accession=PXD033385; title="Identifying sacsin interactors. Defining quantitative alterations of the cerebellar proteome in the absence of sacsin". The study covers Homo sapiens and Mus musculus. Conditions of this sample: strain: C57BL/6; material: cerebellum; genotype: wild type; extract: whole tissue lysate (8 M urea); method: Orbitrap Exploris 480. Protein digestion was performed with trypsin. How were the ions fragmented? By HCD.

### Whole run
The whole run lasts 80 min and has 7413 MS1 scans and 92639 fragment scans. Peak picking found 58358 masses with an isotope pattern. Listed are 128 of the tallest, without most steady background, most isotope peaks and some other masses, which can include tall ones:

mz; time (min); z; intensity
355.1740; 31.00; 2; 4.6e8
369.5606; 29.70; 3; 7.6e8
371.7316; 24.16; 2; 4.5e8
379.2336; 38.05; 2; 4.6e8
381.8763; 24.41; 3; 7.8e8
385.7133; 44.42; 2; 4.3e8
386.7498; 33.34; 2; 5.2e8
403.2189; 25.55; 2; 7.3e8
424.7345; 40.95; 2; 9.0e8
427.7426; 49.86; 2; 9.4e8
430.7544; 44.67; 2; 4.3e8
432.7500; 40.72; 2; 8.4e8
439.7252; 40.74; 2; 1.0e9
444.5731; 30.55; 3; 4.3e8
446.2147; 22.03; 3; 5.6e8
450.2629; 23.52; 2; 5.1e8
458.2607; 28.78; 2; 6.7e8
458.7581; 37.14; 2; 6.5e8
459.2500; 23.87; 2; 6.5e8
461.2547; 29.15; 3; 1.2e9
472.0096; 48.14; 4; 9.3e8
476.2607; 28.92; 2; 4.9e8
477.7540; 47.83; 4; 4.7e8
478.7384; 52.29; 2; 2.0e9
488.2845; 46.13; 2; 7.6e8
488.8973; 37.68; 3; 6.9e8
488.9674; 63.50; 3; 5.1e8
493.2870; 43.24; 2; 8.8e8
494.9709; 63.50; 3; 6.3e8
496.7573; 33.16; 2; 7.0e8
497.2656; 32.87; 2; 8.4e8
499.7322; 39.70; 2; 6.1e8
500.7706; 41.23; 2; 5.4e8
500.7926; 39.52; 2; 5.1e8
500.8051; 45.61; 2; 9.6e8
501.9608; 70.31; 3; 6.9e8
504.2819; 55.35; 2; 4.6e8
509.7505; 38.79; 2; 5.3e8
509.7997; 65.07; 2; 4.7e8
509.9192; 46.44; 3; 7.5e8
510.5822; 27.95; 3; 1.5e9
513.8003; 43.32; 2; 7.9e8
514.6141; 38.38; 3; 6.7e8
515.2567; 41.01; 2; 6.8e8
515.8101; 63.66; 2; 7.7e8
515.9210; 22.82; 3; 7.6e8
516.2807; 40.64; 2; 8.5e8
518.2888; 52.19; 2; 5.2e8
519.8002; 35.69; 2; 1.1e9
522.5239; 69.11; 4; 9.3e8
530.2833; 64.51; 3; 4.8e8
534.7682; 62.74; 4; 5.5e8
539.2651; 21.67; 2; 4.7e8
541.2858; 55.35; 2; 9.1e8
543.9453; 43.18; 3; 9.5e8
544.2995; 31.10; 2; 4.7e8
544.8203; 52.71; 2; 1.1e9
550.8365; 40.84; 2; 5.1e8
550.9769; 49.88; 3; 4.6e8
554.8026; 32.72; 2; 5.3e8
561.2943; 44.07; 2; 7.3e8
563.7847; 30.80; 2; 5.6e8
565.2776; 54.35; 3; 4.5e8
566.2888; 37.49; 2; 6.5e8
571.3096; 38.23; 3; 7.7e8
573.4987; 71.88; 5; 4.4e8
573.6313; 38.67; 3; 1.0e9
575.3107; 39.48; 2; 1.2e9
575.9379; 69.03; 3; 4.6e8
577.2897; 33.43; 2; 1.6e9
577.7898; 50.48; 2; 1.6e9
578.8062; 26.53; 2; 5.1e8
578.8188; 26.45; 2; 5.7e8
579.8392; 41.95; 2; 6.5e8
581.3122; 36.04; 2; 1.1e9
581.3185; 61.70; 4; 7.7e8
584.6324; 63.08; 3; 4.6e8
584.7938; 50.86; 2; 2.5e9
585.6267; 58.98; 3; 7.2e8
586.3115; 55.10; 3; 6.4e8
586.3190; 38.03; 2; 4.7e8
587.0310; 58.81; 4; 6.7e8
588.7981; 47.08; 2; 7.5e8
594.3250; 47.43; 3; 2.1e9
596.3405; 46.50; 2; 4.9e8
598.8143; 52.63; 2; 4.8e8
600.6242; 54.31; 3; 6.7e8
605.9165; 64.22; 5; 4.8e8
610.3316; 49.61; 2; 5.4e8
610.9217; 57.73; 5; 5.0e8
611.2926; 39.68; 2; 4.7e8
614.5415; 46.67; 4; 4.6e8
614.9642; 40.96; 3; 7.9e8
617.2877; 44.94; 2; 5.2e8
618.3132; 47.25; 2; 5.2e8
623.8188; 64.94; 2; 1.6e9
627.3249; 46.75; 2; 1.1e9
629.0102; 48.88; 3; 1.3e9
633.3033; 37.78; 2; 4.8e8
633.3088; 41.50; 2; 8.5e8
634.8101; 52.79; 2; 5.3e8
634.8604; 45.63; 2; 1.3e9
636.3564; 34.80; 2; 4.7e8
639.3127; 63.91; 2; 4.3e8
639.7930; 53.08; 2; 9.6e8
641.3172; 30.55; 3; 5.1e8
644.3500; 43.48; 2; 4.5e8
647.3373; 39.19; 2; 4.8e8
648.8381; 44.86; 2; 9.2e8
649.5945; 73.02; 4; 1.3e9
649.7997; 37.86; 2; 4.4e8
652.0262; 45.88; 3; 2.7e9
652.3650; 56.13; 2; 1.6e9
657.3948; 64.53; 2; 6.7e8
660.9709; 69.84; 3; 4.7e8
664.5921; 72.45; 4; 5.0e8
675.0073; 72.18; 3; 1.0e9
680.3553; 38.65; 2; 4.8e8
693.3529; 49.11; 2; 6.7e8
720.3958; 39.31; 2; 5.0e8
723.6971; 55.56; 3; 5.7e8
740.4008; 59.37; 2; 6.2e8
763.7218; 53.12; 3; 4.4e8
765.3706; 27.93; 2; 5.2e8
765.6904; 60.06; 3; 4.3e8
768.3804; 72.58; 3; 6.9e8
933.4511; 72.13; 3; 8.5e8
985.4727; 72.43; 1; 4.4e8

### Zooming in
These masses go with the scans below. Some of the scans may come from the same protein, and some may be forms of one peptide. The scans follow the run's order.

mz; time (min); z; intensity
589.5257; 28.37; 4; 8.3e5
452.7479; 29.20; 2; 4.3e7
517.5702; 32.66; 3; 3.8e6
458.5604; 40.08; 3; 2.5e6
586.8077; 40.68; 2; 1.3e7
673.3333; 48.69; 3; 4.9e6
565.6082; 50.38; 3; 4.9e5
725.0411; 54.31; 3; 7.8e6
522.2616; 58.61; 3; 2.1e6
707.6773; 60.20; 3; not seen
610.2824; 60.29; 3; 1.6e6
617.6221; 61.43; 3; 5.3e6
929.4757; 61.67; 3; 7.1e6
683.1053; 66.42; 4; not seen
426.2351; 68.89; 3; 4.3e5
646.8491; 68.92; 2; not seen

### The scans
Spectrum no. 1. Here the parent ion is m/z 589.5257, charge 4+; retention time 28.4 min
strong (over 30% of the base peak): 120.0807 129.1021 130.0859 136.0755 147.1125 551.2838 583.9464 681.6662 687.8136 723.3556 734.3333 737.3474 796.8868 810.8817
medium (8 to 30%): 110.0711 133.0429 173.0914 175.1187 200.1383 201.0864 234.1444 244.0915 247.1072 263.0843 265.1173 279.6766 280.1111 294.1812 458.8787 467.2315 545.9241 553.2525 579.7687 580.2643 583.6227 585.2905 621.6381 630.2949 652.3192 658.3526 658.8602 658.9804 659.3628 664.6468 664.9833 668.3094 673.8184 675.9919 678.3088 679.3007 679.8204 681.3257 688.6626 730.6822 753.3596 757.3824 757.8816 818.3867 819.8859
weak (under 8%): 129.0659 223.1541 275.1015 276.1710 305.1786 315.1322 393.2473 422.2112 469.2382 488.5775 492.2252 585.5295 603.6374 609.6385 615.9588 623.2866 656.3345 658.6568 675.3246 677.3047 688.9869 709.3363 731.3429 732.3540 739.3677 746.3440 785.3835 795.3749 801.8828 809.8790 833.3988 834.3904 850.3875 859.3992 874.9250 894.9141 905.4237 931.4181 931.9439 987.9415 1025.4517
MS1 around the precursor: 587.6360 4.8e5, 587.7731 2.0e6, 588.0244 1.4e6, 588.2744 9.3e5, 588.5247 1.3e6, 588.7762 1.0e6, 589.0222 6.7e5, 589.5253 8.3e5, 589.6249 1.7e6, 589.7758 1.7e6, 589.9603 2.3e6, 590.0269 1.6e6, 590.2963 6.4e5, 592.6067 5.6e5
Peak assignments: 147.1125 (y1), 469.2382 (y7(2+)), 732.3540 (y12(2+)), 488.5775 (y12(3+)), 818.3867 (y14(2+)), 545.9241 (y14(3+)), 874.9250 (y15(2+)), 583.6227 (y15(3+)), 931.9439 (y16(2+)), 621.6381 (y16(3+)), 664.6468 (y17(3+)), 553.2525 (b10(2+)), 129.1021 (y1-H2O), 130.0859 (y1-NH3), 723.3556 (y12-H2O(2+)), 809.8790 (y14-NH3(2+)), 987.9415 (y17-NH3(2+)), 275.1015 (b2-H2O), 265.1173 (a2), 120.0807 (F immonium), 136.0755 (Y immonium), 664.9833 (y17(3+) isotope)
Assignment: EYAENIGDGRSPEFRETEQK, 90%
From: Beta-catenin-like protein 1 (Ctnnbl1, Q9CWL8)

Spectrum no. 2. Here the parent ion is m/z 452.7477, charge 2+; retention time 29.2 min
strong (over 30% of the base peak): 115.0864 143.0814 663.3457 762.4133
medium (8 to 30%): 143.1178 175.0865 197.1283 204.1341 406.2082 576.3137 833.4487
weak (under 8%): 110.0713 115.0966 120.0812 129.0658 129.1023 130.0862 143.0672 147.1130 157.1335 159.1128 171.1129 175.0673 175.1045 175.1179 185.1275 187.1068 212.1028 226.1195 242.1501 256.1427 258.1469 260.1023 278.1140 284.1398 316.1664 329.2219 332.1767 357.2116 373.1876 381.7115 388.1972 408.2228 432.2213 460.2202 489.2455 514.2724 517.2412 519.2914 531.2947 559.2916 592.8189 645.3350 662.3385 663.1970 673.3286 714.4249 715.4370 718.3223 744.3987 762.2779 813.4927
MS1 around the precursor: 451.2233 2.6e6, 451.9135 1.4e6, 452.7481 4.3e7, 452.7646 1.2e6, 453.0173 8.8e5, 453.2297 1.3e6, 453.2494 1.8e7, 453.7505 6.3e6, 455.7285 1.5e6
Peak assignments: nothing assigned
Assignment: none found

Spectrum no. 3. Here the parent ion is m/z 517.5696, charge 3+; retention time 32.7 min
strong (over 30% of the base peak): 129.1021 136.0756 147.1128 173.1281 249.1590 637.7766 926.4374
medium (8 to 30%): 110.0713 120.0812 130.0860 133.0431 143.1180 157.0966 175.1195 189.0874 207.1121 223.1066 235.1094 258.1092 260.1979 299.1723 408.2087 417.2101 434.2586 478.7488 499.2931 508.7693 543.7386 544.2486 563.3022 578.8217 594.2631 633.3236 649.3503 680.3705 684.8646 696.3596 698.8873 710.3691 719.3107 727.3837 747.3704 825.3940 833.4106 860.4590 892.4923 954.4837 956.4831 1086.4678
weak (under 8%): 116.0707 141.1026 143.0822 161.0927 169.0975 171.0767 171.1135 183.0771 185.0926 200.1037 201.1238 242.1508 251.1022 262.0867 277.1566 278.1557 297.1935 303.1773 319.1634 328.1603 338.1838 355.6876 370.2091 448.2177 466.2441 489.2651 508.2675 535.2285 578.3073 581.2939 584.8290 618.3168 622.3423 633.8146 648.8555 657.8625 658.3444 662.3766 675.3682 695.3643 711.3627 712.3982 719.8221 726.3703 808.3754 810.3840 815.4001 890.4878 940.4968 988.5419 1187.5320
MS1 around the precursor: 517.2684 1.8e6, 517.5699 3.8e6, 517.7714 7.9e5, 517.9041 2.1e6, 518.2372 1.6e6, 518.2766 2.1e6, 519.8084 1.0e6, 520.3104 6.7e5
Peak assignments: 147.1128 (y1), 278.1557 (y2), 434.2586 (y3), 563.3022 (y4), 710.3691 (y5), 355.6876 (y5(2+)), 825.3940 (y6), 926.4374 (y7), 1086.4678 (y8), 543.7386 (y8(2+)), 1187.5320 (y9), 594.2631 (y9(2+)), 637.7766 (y10(2+)), 719.3107 (y11(2+)), 277.1566 (b2), 129.1021 (y1-H2O), 130.0860 (y1-NH3), 808.3754 (y6-NH3), 535.2285 (y8-NH3(2+)), 249.1590 (a2), 120.0812 (F immonium), 133.0431 (C(cam) immonium), 136.0756 (Y immonium)
Assignment: IYSTC[Carbamidomethyl]TDFERMK, 99%
From: Auxilin (Dnajc6, Q80TZ3)

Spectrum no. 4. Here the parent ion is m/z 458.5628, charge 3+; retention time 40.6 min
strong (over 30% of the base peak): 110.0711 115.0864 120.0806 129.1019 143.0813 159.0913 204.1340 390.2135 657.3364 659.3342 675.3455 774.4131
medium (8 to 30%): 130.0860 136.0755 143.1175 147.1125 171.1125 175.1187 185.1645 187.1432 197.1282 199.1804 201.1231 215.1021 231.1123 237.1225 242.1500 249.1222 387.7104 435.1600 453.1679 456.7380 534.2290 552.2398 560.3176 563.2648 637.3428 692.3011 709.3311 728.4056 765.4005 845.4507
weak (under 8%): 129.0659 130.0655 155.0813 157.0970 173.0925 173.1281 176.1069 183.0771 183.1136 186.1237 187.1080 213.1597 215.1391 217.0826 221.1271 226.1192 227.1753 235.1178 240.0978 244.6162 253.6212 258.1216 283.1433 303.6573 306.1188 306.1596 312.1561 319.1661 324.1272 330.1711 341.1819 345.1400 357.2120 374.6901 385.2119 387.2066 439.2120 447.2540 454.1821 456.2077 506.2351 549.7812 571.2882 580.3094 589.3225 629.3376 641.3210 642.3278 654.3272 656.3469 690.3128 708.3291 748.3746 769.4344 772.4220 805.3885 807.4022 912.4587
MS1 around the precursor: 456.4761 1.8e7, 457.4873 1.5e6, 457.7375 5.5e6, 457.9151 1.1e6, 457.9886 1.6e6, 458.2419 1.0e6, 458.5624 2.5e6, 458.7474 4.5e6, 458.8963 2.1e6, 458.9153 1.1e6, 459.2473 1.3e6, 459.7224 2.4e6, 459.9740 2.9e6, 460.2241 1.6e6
Peak assignments: 147.1125 (y1), 637.3428 (y5), 765.4005 (y6), 912.4587 (y7), 456.7380 (y7(2+)), 549.7812 (y8(2+)), 129.1019 (y1-H2O), 130.0860 (y1-NH3), 748.3746 (y6-NH3), 374.6901 (y6-NH3(2+)), 258.1216 (b2-H2O), 120.0806 (F immonium), 136.0755 (Y immonium), 159.0913 (W immonium)
Assignment: QFWFQGNRYK, 99%
From: Alpha-ketoglutarate-dependent dioxygenase FTO (Fto, Q8BGW1)

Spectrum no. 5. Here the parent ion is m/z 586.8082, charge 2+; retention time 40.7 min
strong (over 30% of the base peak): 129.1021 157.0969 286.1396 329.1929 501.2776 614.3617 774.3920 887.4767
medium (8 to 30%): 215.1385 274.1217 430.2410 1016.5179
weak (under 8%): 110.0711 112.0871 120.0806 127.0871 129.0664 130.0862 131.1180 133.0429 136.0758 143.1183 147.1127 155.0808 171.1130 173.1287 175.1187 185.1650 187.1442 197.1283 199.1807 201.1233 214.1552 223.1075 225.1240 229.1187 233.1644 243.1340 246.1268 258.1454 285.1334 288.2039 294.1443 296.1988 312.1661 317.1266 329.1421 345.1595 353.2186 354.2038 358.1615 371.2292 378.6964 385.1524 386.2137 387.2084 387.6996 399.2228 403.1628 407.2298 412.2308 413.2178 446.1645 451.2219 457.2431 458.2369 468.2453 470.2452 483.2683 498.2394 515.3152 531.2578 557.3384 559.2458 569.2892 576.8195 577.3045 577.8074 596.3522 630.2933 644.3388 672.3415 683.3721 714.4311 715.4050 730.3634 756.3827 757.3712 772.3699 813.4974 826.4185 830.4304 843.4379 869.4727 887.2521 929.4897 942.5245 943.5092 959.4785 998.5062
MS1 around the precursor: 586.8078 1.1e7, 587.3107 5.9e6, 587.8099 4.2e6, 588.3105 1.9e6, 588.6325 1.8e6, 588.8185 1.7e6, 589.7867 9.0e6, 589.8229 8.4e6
Peak assignments: 175.1187 (y1), 329.1929 (y3), 430.2410 (y4), 501.2776 (y5), 614.3617 (y6), 774.3920 (y7), 387.6996 (y7(2+)), 887.4767 (y8), 1016.5179 (y9), 157.0969 (b2), 286.1396 (b3), 399.2228 (b4), 672.3415 (b6), 998.5062 (b10), 312.1661 (y3-NH3), 412.2308 (y4-H2O), 413.2178 (y4-NH3), 483.2683 (y5-H2O), 596.3522 (y6-H2O), 756.3827 (y7-H2O), 757.3712 (y7-NH3), 378.6964 (y7-H2O(2+)), 869.4727 (y8-H2O), 826.4185 (b8-H2O), 129.1021 (a2), 258.1454 (a3), 371.2292 (a4), 644.3388 (a6), 577.8074 (precursor-H2O(2+)), 127.0871 (int PG-CO), 155.0808 (int PG), 201.1233 (int VE-CO), 215.1385 (int EI-CO), 225.1240 (int EI-H2O), 229.1187 (int VE), 243.1340 (int EI), 246.1268 (int IC[Carbamidomethyl]-CO), 274.1217 (int IC[Carbamidomethyl]), 345.1595 (int C[Carbamidomethyl]IA), 385.1524 (int EIC[Carbamidomethyl]-H2O), 387.2084 (int IC[Carbamidomethyl]I), 403.1628 (int EIC[Carbamidomethyl]), 112.0871 (R-NH3 immonium), 133.0429 (C(cam) immonium)
Assignment: GVEIC[Carbamidomethyl]IATPGR, 99%
From: Probable ATP-dependent RNA helicase DDX5 (Ddx5, Q61656) (or a close relative)

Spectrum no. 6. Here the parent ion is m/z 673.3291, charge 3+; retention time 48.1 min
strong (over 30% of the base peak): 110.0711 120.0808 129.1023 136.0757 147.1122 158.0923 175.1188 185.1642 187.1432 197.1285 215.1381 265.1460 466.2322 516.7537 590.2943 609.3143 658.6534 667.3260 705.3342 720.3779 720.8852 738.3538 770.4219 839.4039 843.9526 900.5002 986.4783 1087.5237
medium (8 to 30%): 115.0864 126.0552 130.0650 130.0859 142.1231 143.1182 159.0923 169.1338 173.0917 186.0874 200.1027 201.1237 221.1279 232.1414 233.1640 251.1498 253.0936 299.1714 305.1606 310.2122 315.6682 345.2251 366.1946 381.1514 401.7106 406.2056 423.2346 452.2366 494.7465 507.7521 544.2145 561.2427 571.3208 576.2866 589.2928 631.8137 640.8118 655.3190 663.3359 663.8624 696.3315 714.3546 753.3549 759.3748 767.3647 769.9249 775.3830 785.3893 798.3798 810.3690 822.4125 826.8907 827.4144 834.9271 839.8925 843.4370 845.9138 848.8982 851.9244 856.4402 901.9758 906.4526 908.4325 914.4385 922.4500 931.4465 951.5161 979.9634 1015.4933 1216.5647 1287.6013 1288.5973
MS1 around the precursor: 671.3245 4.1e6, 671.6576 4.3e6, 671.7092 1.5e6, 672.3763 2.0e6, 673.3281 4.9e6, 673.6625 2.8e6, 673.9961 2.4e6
Peak assignments: 175.1188 (y1), 423.2346 (y3), 609.3143 (y4), 305.1606 (y4(2+)), 738.3538 (y5), 839.4039 (y6), 986.4783 (y7), 1087.5237 (y8), 1216.5647 (y9), 1287.6013 (y10), 265.1460 (b4(2+)), 315.6682 (b5(2+)), 366.1946 (b6(2+)), 401.7106 (b7(2+)), 931.4465 (b8), 466.2322 (b8(2+)), 516.7537 (b9(2+)), 590.2943 (b10(2+)), 640.8118 (b11(2+)), 705.3342 (b12(2+)), 798.3798 (b13(2+)), 848.8982 (b14(2+)), 158.0923 (y1-NH3), 406.2056 (y3-NH3), 714.3546 (b6-NH3), 785.3893 (b7-NH3), 914.4385 (b8-NH3), 1015.4933 (b9-NH3), 507.7521 (b9-H2O(2+)), 631.8137 (b11-H2O(2+)), 696.3315 (b12-H2O(2+)), 839.8925 (b14-H2O(2+)), 667.3260 (precursor-H2O(3+)), 173.0917 (int TA), 120.0808 (F immonium), 159.0923 (W immonium), 1288.5973 (y10 isotope)
Assignment: RRSETTAETFTEWTFR, 99%
From: Sodium channel regulatory subunit beta-1 (Scn1b, P97952)

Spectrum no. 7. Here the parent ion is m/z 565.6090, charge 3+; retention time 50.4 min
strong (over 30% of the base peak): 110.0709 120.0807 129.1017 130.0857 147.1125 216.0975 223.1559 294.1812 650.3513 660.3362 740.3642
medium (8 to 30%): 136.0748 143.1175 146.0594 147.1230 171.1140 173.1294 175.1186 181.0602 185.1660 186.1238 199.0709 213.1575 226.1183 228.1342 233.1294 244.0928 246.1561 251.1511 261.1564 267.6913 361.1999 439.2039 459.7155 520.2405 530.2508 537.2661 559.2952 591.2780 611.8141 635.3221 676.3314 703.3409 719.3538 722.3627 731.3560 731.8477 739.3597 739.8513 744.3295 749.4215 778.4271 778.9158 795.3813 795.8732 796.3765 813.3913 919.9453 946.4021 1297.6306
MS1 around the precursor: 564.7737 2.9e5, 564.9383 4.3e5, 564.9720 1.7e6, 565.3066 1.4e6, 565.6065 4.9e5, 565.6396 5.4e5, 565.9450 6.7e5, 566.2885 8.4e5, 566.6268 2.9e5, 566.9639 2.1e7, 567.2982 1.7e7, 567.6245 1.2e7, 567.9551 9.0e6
Peak assignments: 147.1125 (y1), 294.1812 (y2), 537.2661 (y4), 650.3513 (y5), 749.4215 (y6), 611.8141 (y9(2+)), 676.3314 (y10(2+)), 740.3642 (y11(2+)), 216.0975 (b2), 744.3295 (b6), 946.4021 (b7), 129.1017 (y1-H2O), 130.0857 (y1-NH3), 520.2405 (y4-NH3), 731.3560 (y11-H2O(2+)), 731.8477 (y11-NH3(2+)), 795.3813 (y12-H2O(2+)), 795.8732 (y12-NH3(2+)), 199.0709 (b2-NH3), 185.1660 (int VL-CO), 213.1575 (int VL), 228.1342 (int LN), 244.0928 (int NE), 120.0807 (F immonium), 796.3765 (y12-NH3(2+) isotope)
Assignment: SQQERDW[Oxidation]VLNEFK, 90%
From: Probable ATP-dependent RNA helicase DDX5 (Ddx5, Q61656)

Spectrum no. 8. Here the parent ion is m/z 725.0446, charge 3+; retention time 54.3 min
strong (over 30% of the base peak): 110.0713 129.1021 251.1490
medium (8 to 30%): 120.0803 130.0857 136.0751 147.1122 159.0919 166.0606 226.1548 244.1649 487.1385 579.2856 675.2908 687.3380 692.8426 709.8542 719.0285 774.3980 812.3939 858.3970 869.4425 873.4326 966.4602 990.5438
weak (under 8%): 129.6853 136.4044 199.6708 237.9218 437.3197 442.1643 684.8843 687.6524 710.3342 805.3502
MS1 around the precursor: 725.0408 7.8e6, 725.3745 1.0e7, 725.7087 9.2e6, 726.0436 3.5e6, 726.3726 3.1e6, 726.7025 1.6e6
Peak assignments: nothing assigned
Assignment: no confident match

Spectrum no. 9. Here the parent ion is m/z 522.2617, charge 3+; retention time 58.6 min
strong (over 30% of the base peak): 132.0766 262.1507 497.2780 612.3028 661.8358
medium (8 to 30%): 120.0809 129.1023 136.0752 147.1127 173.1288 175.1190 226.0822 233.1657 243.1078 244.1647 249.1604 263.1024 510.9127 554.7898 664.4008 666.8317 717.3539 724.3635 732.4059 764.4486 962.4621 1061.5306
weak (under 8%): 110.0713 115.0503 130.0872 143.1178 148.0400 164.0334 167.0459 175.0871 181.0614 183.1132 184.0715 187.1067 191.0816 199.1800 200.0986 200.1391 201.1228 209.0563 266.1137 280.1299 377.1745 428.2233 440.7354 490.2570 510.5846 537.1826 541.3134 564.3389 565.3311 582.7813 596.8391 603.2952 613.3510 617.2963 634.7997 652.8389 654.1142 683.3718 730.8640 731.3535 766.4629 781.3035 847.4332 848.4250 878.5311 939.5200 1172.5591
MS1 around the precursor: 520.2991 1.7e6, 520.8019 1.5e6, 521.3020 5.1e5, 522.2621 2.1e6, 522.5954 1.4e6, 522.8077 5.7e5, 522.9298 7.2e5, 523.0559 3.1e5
Peak assignments: 175.1190 (y1), 262.1507 (y2), 377.1745 (y3), 490.2570 (y4), 724.3635 (y6), 440.7354 (y7(2+)), 497.2780 (y8(2+)), 554.7898 (y9(2+)), 612.3028 (y10(2+)), 661.8358 (y11(2+)), 243.1078 (b2), 603.2952 (y10-H2O(2+)), 652.8389 (y11-H2O(2+)), 717.3539 (y12-NH3(2+)), 226.0822 (b2-NH3), 120.0809 (F immonium)
Assignment: NQVDDIRSFLDSR, 99%
From: Auxilin (Dnajc6, Q80TZ3)

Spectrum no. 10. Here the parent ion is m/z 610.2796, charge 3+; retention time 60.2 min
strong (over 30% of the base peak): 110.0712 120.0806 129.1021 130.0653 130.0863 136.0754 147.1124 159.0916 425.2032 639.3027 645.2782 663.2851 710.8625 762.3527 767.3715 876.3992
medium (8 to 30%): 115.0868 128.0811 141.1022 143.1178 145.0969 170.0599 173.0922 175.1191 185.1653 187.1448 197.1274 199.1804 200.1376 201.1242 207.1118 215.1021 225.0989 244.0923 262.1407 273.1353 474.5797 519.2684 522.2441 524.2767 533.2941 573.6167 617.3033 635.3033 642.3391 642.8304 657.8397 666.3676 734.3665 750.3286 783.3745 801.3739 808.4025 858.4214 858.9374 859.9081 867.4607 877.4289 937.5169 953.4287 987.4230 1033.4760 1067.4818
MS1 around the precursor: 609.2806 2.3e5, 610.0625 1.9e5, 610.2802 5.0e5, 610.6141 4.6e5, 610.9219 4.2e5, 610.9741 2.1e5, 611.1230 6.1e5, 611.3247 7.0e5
Peak assignments: 147.1124 (y1), 262.1407 (y2), 425.2032 (y3), 524.2767 (y4), 639.3027 (y5), 767.3715 (y6), 953.4287 (y7), 1067.4818 (y8), 225.0989 (b2), 663.2851 (b6), 762.3527 (b7), 876.3992 (b8), 129.1021 (y1-H2O), 130.0863 (y1-NH3), 750.3286 (y6-NH3), 645.2782 (b6-H2O), 734.3665 (a7), 215.1021 (int DV), 244.0923 (int QD), 110.0712 (H immonium), 120.0806 (F immonium), 136.0754 (Y immonium), 159.0916 (W immonium)
Assignment: HSFFSGVNWQDVYDK, 99%
From: RAC-gamma serine/threonine-protein kinase (Akt3, Q9WUA6)

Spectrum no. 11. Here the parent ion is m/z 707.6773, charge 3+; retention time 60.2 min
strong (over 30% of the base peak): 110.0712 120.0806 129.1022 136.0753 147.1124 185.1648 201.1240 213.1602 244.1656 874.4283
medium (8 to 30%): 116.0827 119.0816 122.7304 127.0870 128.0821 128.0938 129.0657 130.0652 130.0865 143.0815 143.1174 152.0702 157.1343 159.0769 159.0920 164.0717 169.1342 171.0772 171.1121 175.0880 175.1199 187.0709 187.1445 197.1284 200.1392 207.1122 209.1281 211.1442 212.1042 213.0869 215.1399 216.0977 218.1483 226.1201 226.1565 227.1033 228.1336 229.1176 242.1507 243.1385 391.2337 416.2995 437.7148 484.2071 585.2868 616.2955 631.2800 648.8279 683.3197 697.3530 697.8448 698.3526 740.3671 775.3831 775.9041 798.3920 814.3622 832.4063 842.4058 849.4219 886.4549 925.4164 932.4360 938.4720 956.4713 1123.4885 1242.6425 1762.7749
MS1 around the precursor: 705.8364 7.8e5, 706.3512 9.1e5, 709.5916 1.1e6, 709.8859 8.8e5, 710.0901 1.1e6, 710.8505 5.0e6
Peak assignments: nothing assigned
Assignment: none found

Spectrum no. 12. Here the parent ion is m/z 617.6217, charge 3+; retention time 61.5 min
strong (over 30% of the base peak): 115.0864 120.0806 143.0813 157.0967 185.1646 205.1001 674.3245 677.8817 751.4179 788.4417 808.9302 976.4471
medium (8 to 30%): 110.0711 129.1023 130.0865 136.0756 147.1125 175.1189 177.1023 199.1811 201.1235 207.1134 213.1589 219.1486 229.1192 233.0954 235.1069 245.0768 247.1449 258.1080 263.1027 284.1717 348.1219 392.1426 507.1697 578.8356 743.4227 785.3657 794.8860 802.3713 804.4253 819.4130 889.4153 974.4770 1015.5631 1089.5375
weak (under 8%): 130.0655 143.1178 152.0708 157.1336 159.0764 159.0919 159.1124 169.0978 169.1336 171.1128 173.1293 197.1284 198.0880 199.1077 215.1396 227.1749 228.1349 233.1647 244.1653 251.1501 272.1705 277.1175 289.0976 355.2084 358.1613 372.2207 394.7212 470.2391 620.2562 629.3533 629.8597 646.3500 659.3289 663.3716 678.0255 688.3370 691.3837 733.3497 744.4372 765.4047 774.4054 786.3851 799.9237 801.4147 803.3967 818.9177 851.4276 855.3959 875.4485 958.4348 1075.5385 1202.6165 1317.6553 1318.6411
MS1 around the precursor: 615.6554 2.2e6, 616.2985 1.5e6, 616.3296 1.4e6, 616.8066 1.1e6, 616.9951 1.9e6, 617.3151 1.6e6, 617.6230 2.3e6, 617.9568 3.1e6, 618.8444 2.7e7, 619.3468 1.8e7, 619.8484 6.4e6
Peak assignments: 147.1125 (y1), 284.1717 (y2), 355.2084 (y3), 470.2391 (y4), 674.3245 (y6), 889.4153 (y8), 976.4471 (y9), 1089.5375 (y10), 1202.6165 (y11), 659.3289 (y12(2+)), 143.0813 (b2), 258.1080 (b3), 129.1023 (y1-H2O), 130.0865 (y1-NH3), 958.4348 (y9-H2O), 115.0864 (a2), 358.1613 (int EDL), 392.1426 (int DFE), 507.1697 (int DFED), 110.0711 (H immonium), 120.0806 (F immonium)
Assignment: AADFEDLLSSQGFN[Deamidated]AHK, 98%
From: Auxilin (Dnajc6, Q80TZ3)

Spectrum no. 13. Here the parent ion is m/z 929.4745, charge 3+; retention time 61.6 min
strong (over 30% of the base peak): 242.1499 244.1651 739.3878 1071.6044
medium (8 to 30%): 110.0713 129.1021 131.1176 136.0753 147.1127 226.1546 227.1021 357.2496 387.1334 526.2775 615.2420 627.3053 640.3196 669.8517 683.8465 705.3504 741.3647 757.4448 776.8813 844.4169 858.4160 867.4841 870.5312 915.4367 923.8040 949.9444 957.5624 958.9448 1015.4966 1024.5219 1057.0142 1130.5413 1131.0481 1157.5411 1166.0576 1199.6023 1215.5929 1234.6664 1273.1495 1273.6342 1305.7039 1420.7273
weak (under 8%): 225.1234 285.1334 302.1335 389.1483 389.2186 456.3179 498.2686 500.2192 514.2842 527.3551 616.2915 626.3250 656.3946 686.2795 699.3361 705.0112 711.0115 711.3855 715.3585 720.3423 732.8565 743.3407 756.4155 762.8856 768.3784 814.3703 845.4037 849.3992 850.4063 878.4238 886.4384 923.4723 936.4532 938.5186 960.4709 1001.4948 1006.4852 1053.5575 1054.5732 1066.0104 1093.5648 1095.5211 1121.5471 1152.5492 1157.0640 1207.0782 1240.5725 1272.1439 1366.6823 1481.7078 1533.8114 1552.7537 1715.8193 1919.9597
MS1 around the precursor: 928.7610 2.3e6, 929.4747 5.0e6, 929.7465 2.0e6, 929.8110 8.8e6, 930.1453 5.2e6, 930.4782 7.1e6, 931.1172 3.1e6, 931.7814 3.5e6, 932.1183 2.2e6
Peak assignments: 147.1127 (y1), 244.1651 (y2), 357.2496 (y3), 456.3179 (y4), 527.3551 (y5), 656.3946 (y6), 757.4448 (y7), 870.5312 (y8), 957.5624 (y9), 1071.6044 (y10), 1234.6664 (y11), 1305.7039 (y12), 1420.7273 (y13), 1533.8114 (y14), 1919.9597 (y17), 960.4709 (y17(2+)), 1024.5219 (y18(2+)), 1199.6023 (y21(2+)), 1273.1495 (y22(2+)), 242.1499 (b2), 389.2186 (b3), 526.2775 (b4), 640.3196 (b5), 739.3878 (b6), 867.4841 (b7), 1093.5648 (b9), 627.3053 (b10(2+)), 1366.6823 (b11), 683.8465 (b11(2+)), 1481.7078 (b12), 741.3647 (b12(2+)), 1552.7537 (b13), 776.8813 (b13(2+)), 1715.8193 (b14), 858.4160 (b14(2+)), 915.4367 (b15(2+)), 958.9448 (b16(2+)), 1015.4966 (b17(2+)), 1066.0104 (b18(2+)), 1130.5413 (b19(2+)), 1166.0576 (b20(2+)), 1215.5929 (b21(2+)), 1272.1439 (b22(2+)), 129.1021 (y1-H2O), 226.1546 (y2-H2O), 1054.5732 (y10-NH3), 225.1234 (b2-NH3), 732.8565 (b12-NH3(2+)), 768.3784 (b13-NH3(2+)), 849.3992 (b14-H2O(2+)), 949.9444 (b16-H2O(2+)), 1006.4852 (b17-H2O(2+)), 1057.0142 (b18-H2O(2+)), 1157.0640 (b20-H2O(2+)), 1157.5411 (b20-NH3(2+)), 1207.0782 (b21-NH3(2+)), 923.4723 (precursor-H2O(3+)), 923.8040 (precursor-NH3(3+)), 227.1021 (int PE), 285.1334 (int FH), 302.1335 (int TEA), 387.1334 (int PEC[Carbamidomethyl]), 389.1483 (int C[Carbamidomethyl]LD), 500.2192 (int PEC[Carbamidomethyl]L), 615.2420 (int PEC[Carbamidomethyl]LD), 686.2795 (int PEC[Carbamidomethyl]LDA), 110.0713 (H immonium), 136.0753 (Y immonium), 1131.0481 (b19(2+) isotope)
Assignment: IQFHNVKPEC[Carbamidomethyl]LDAYNSLTEAVLPK, 99%
From: Protein NipSnap homolog 1 (Nipsnap1, O55125)

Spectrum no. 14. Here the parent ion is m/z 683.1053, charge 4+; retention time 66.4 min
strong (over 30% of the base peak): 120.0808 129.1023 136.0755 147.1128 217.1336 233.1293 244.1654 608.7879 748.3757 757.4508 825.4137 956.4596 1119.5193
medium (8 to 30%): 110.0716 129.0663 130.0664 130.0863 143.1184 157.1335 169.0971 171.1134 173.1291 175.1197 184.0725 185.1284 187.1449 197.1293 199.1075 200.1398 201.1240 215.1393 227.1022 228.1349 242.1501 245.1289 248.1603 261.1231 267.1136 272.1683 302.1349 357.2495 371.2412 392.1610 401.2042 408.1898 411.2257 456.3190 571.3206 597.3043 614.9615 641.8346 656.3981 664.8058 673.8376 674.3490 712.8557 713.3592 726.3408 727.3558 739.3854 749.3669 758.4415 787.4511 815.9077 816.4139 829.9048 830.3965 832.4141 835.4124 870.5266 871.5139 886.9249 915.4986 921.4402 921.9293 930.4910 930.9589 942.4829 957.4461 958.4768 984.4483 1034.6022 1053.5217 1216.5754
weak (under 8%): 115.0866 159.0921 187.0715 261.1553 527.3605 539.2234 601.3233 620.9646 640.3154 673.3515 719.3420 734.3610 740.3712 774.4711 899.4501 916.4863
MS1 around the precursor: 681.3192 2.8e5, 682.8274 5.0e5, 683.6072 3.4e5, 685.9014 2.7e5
Compared with scan 13, this peptide measures about 57.01 Da lighter. Recurring here: that scan's y1, y2, y3, y4, y5, y6, y7 and y8. Shifted by that mass, divided by the ion's charge: that scan's b12(2+) to 712.8557, b13(2+) to 748.3757, b14(2+) to 829.9048, b15(2+) to 886.9249.
Peak assignments: 147.1128 (y1), 244.1654 (y2), 357.2495 (y3), 456.3190 (y4), 527.3605 (y5), 656.3981 (y6), 757.4508 (y7), 870.5266 (y8), 242.1501 (b2), 640.3154 (b5), 739.3854 (b6), 712.8557 (b12(2+)), 748.3757 (b13(2+)), 829.9048 (b14(2+)), 886.9249 (b15(2+)), 129.1023 (y1-H2O), 130.0863 (y1-NH3), 921.4402 (b16-H2O(2+)), 921.9293 (b16-NH3(2+)), 302.1349 (int TEA), 401.2042 (int TEAV), 110.0716 (H immonium), 120.0808 (F immonium), 136.0755 (Y immonium), 713.3592 (b12(2+) isotope)
Assignment: IQFHNVKPECLDAYNSLTEAVLPK, 99%
From: Protein NipSnap homolog 1 (Nipsnap1, O55125)

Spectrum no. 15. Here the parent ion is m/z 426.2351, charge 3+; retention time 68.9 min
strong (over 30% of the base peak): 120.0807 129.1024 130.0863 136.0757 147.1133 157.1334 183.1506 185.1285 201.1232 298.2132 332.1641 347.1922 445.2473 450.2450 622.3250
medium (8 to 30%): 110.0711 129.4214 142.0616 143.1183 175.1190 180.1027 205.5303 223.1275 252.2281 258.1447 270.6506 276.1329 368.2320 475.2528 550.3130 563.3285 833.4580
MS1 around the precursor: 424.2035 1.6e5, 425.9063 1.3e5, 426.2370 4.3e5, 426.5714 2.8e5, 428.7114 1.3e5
Peak assignments: 147.1133 (y1), 347.1922 (y3), 475.2528 (y4), 622.3250 (y5), 185.1285 (b2), 298.2132 (b3), 445.2473 (b4), 129.1024 (y1-H2O), 130.0863 (y1-NH3), 258.1447 (y2-H2O), 157.1334 (a2), 276.1329 (int FQ), 332.1641 (int ALM[Oxidation]), 120.0807 (F immonium)
Assignment: IALM[Oxidation]PLFQAEK, 99%
From: NADH dehydrogenase [ubiquinone] 1 alpha subcomplex subunit 13 (Ndufa13, Q9ERS2)

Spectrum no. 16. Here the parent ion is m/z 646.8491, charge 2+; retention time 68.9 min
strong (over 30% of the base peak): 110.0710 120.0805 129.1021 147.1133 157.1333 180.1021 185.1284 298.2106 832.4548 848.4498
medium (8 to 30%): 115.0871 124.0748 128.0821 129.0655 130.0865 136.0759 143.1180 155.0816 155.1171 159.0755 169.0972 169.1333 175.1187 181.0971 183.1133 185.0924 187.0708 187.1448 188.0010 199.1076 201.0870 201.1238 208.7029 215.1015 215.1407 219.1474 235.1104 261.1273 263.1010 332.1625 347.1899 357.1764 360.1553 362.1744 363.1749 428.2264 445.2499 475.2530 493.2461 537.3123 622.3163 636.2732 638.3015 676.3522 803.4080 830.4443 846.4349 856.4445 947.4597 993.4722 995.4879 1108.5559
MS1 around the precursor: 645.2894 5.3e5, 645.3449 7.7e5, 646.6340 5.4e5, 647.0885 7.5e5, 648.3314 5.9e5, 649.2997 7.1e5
Against scan 15, the neutral mass is about 16.00 Da heavier. Recurring here: scan 15's b2, b3, b4, y1, y3, y4 and y5.
Peak assignments: 147.1133 (y1), 347.1899 (y3), 475.2530 (y4), 622.3163 (y5), 848.4498 (y7), 995.4879 (y8), 1108.5559 (y9), 185.1284 (b2), 298.2106 (b3), 445.2499 (b4), 129.1021 (y1-H2O), 130.0865 (y1-NH3), 830.4443 (y7-H2O), 157.1333 (a2), 332.1625 (int ALM[Oxidation]), 120.0805 (F immonium)
Assignment: IALM[Oxidation]P[Oxidation]LFQAEK, 75%
From: NADH dehydrogenase [ubiquinone] 1 alpha subcomplex subunit 13 (Ndufa13, Q9ERS2), if the peptide is right

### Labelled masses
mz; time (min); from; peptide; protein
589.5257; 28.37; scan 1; EYAENIGDGRSPEFRETEQK; Ctnnbl1
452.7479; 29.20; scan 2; unlabelled; -
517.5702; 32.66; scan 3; IYSTC[Carbamidomethyl]TDFERMK; Dnajc6
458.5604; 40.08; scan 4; QFWFQGNRYK; Fto
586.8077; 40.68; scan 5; GVEIC[Carbamidomethyl]IATPGR; Ddx5 (or a close relative)
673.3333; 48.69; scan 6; RRSETTAETFTEWTFR; Scn1b
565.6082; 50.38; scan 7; SQQERDW[Oxidation]VLNEFK; Ddx5
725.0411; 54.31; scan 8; unlabelled; -
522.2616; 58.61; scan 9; NQVDDIRSFLDSR; Dnajc6
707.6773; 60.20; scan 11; unlabelled; -
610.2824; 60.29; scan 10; HSFFSGVNWQDVYDK; Akt3
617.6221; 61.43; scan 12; AADFEDLLSSQGFN[Deamidated]AHK; Dnajc6
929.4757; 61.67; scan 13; IQFHNVKPEC[Carbamidomethyl]LDAYNSLTEAVLPK; Nipsnap1
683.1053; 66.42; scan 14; IQFHNVKPECLDAYNSLTEAVLPK; Nipsnap1
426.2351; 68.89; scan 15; IALM[Oxidation]PLFQAEK; Ndufa13
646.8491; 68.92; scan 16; IALM[Oxidation]P[Oxidation]LFQAEK (uncertain); Ndufa13, if the peptide is right

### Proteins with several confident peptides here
- Scans 3, 9 and 12: 3 peptides of Auxilin (Dnajc6, Q80TZ3). These scans cover residues 114-126, 289-300 and 804-820 of its 938 residues.
- Scans 5 and 7: 2 peptides of Probable ATP-dependent RNA helicase DDX5 (Ddx5, Q61656). These scans cover residues 217-227 and 376-388 of its 614 residues. 1 of the peptides could also come from a close relative.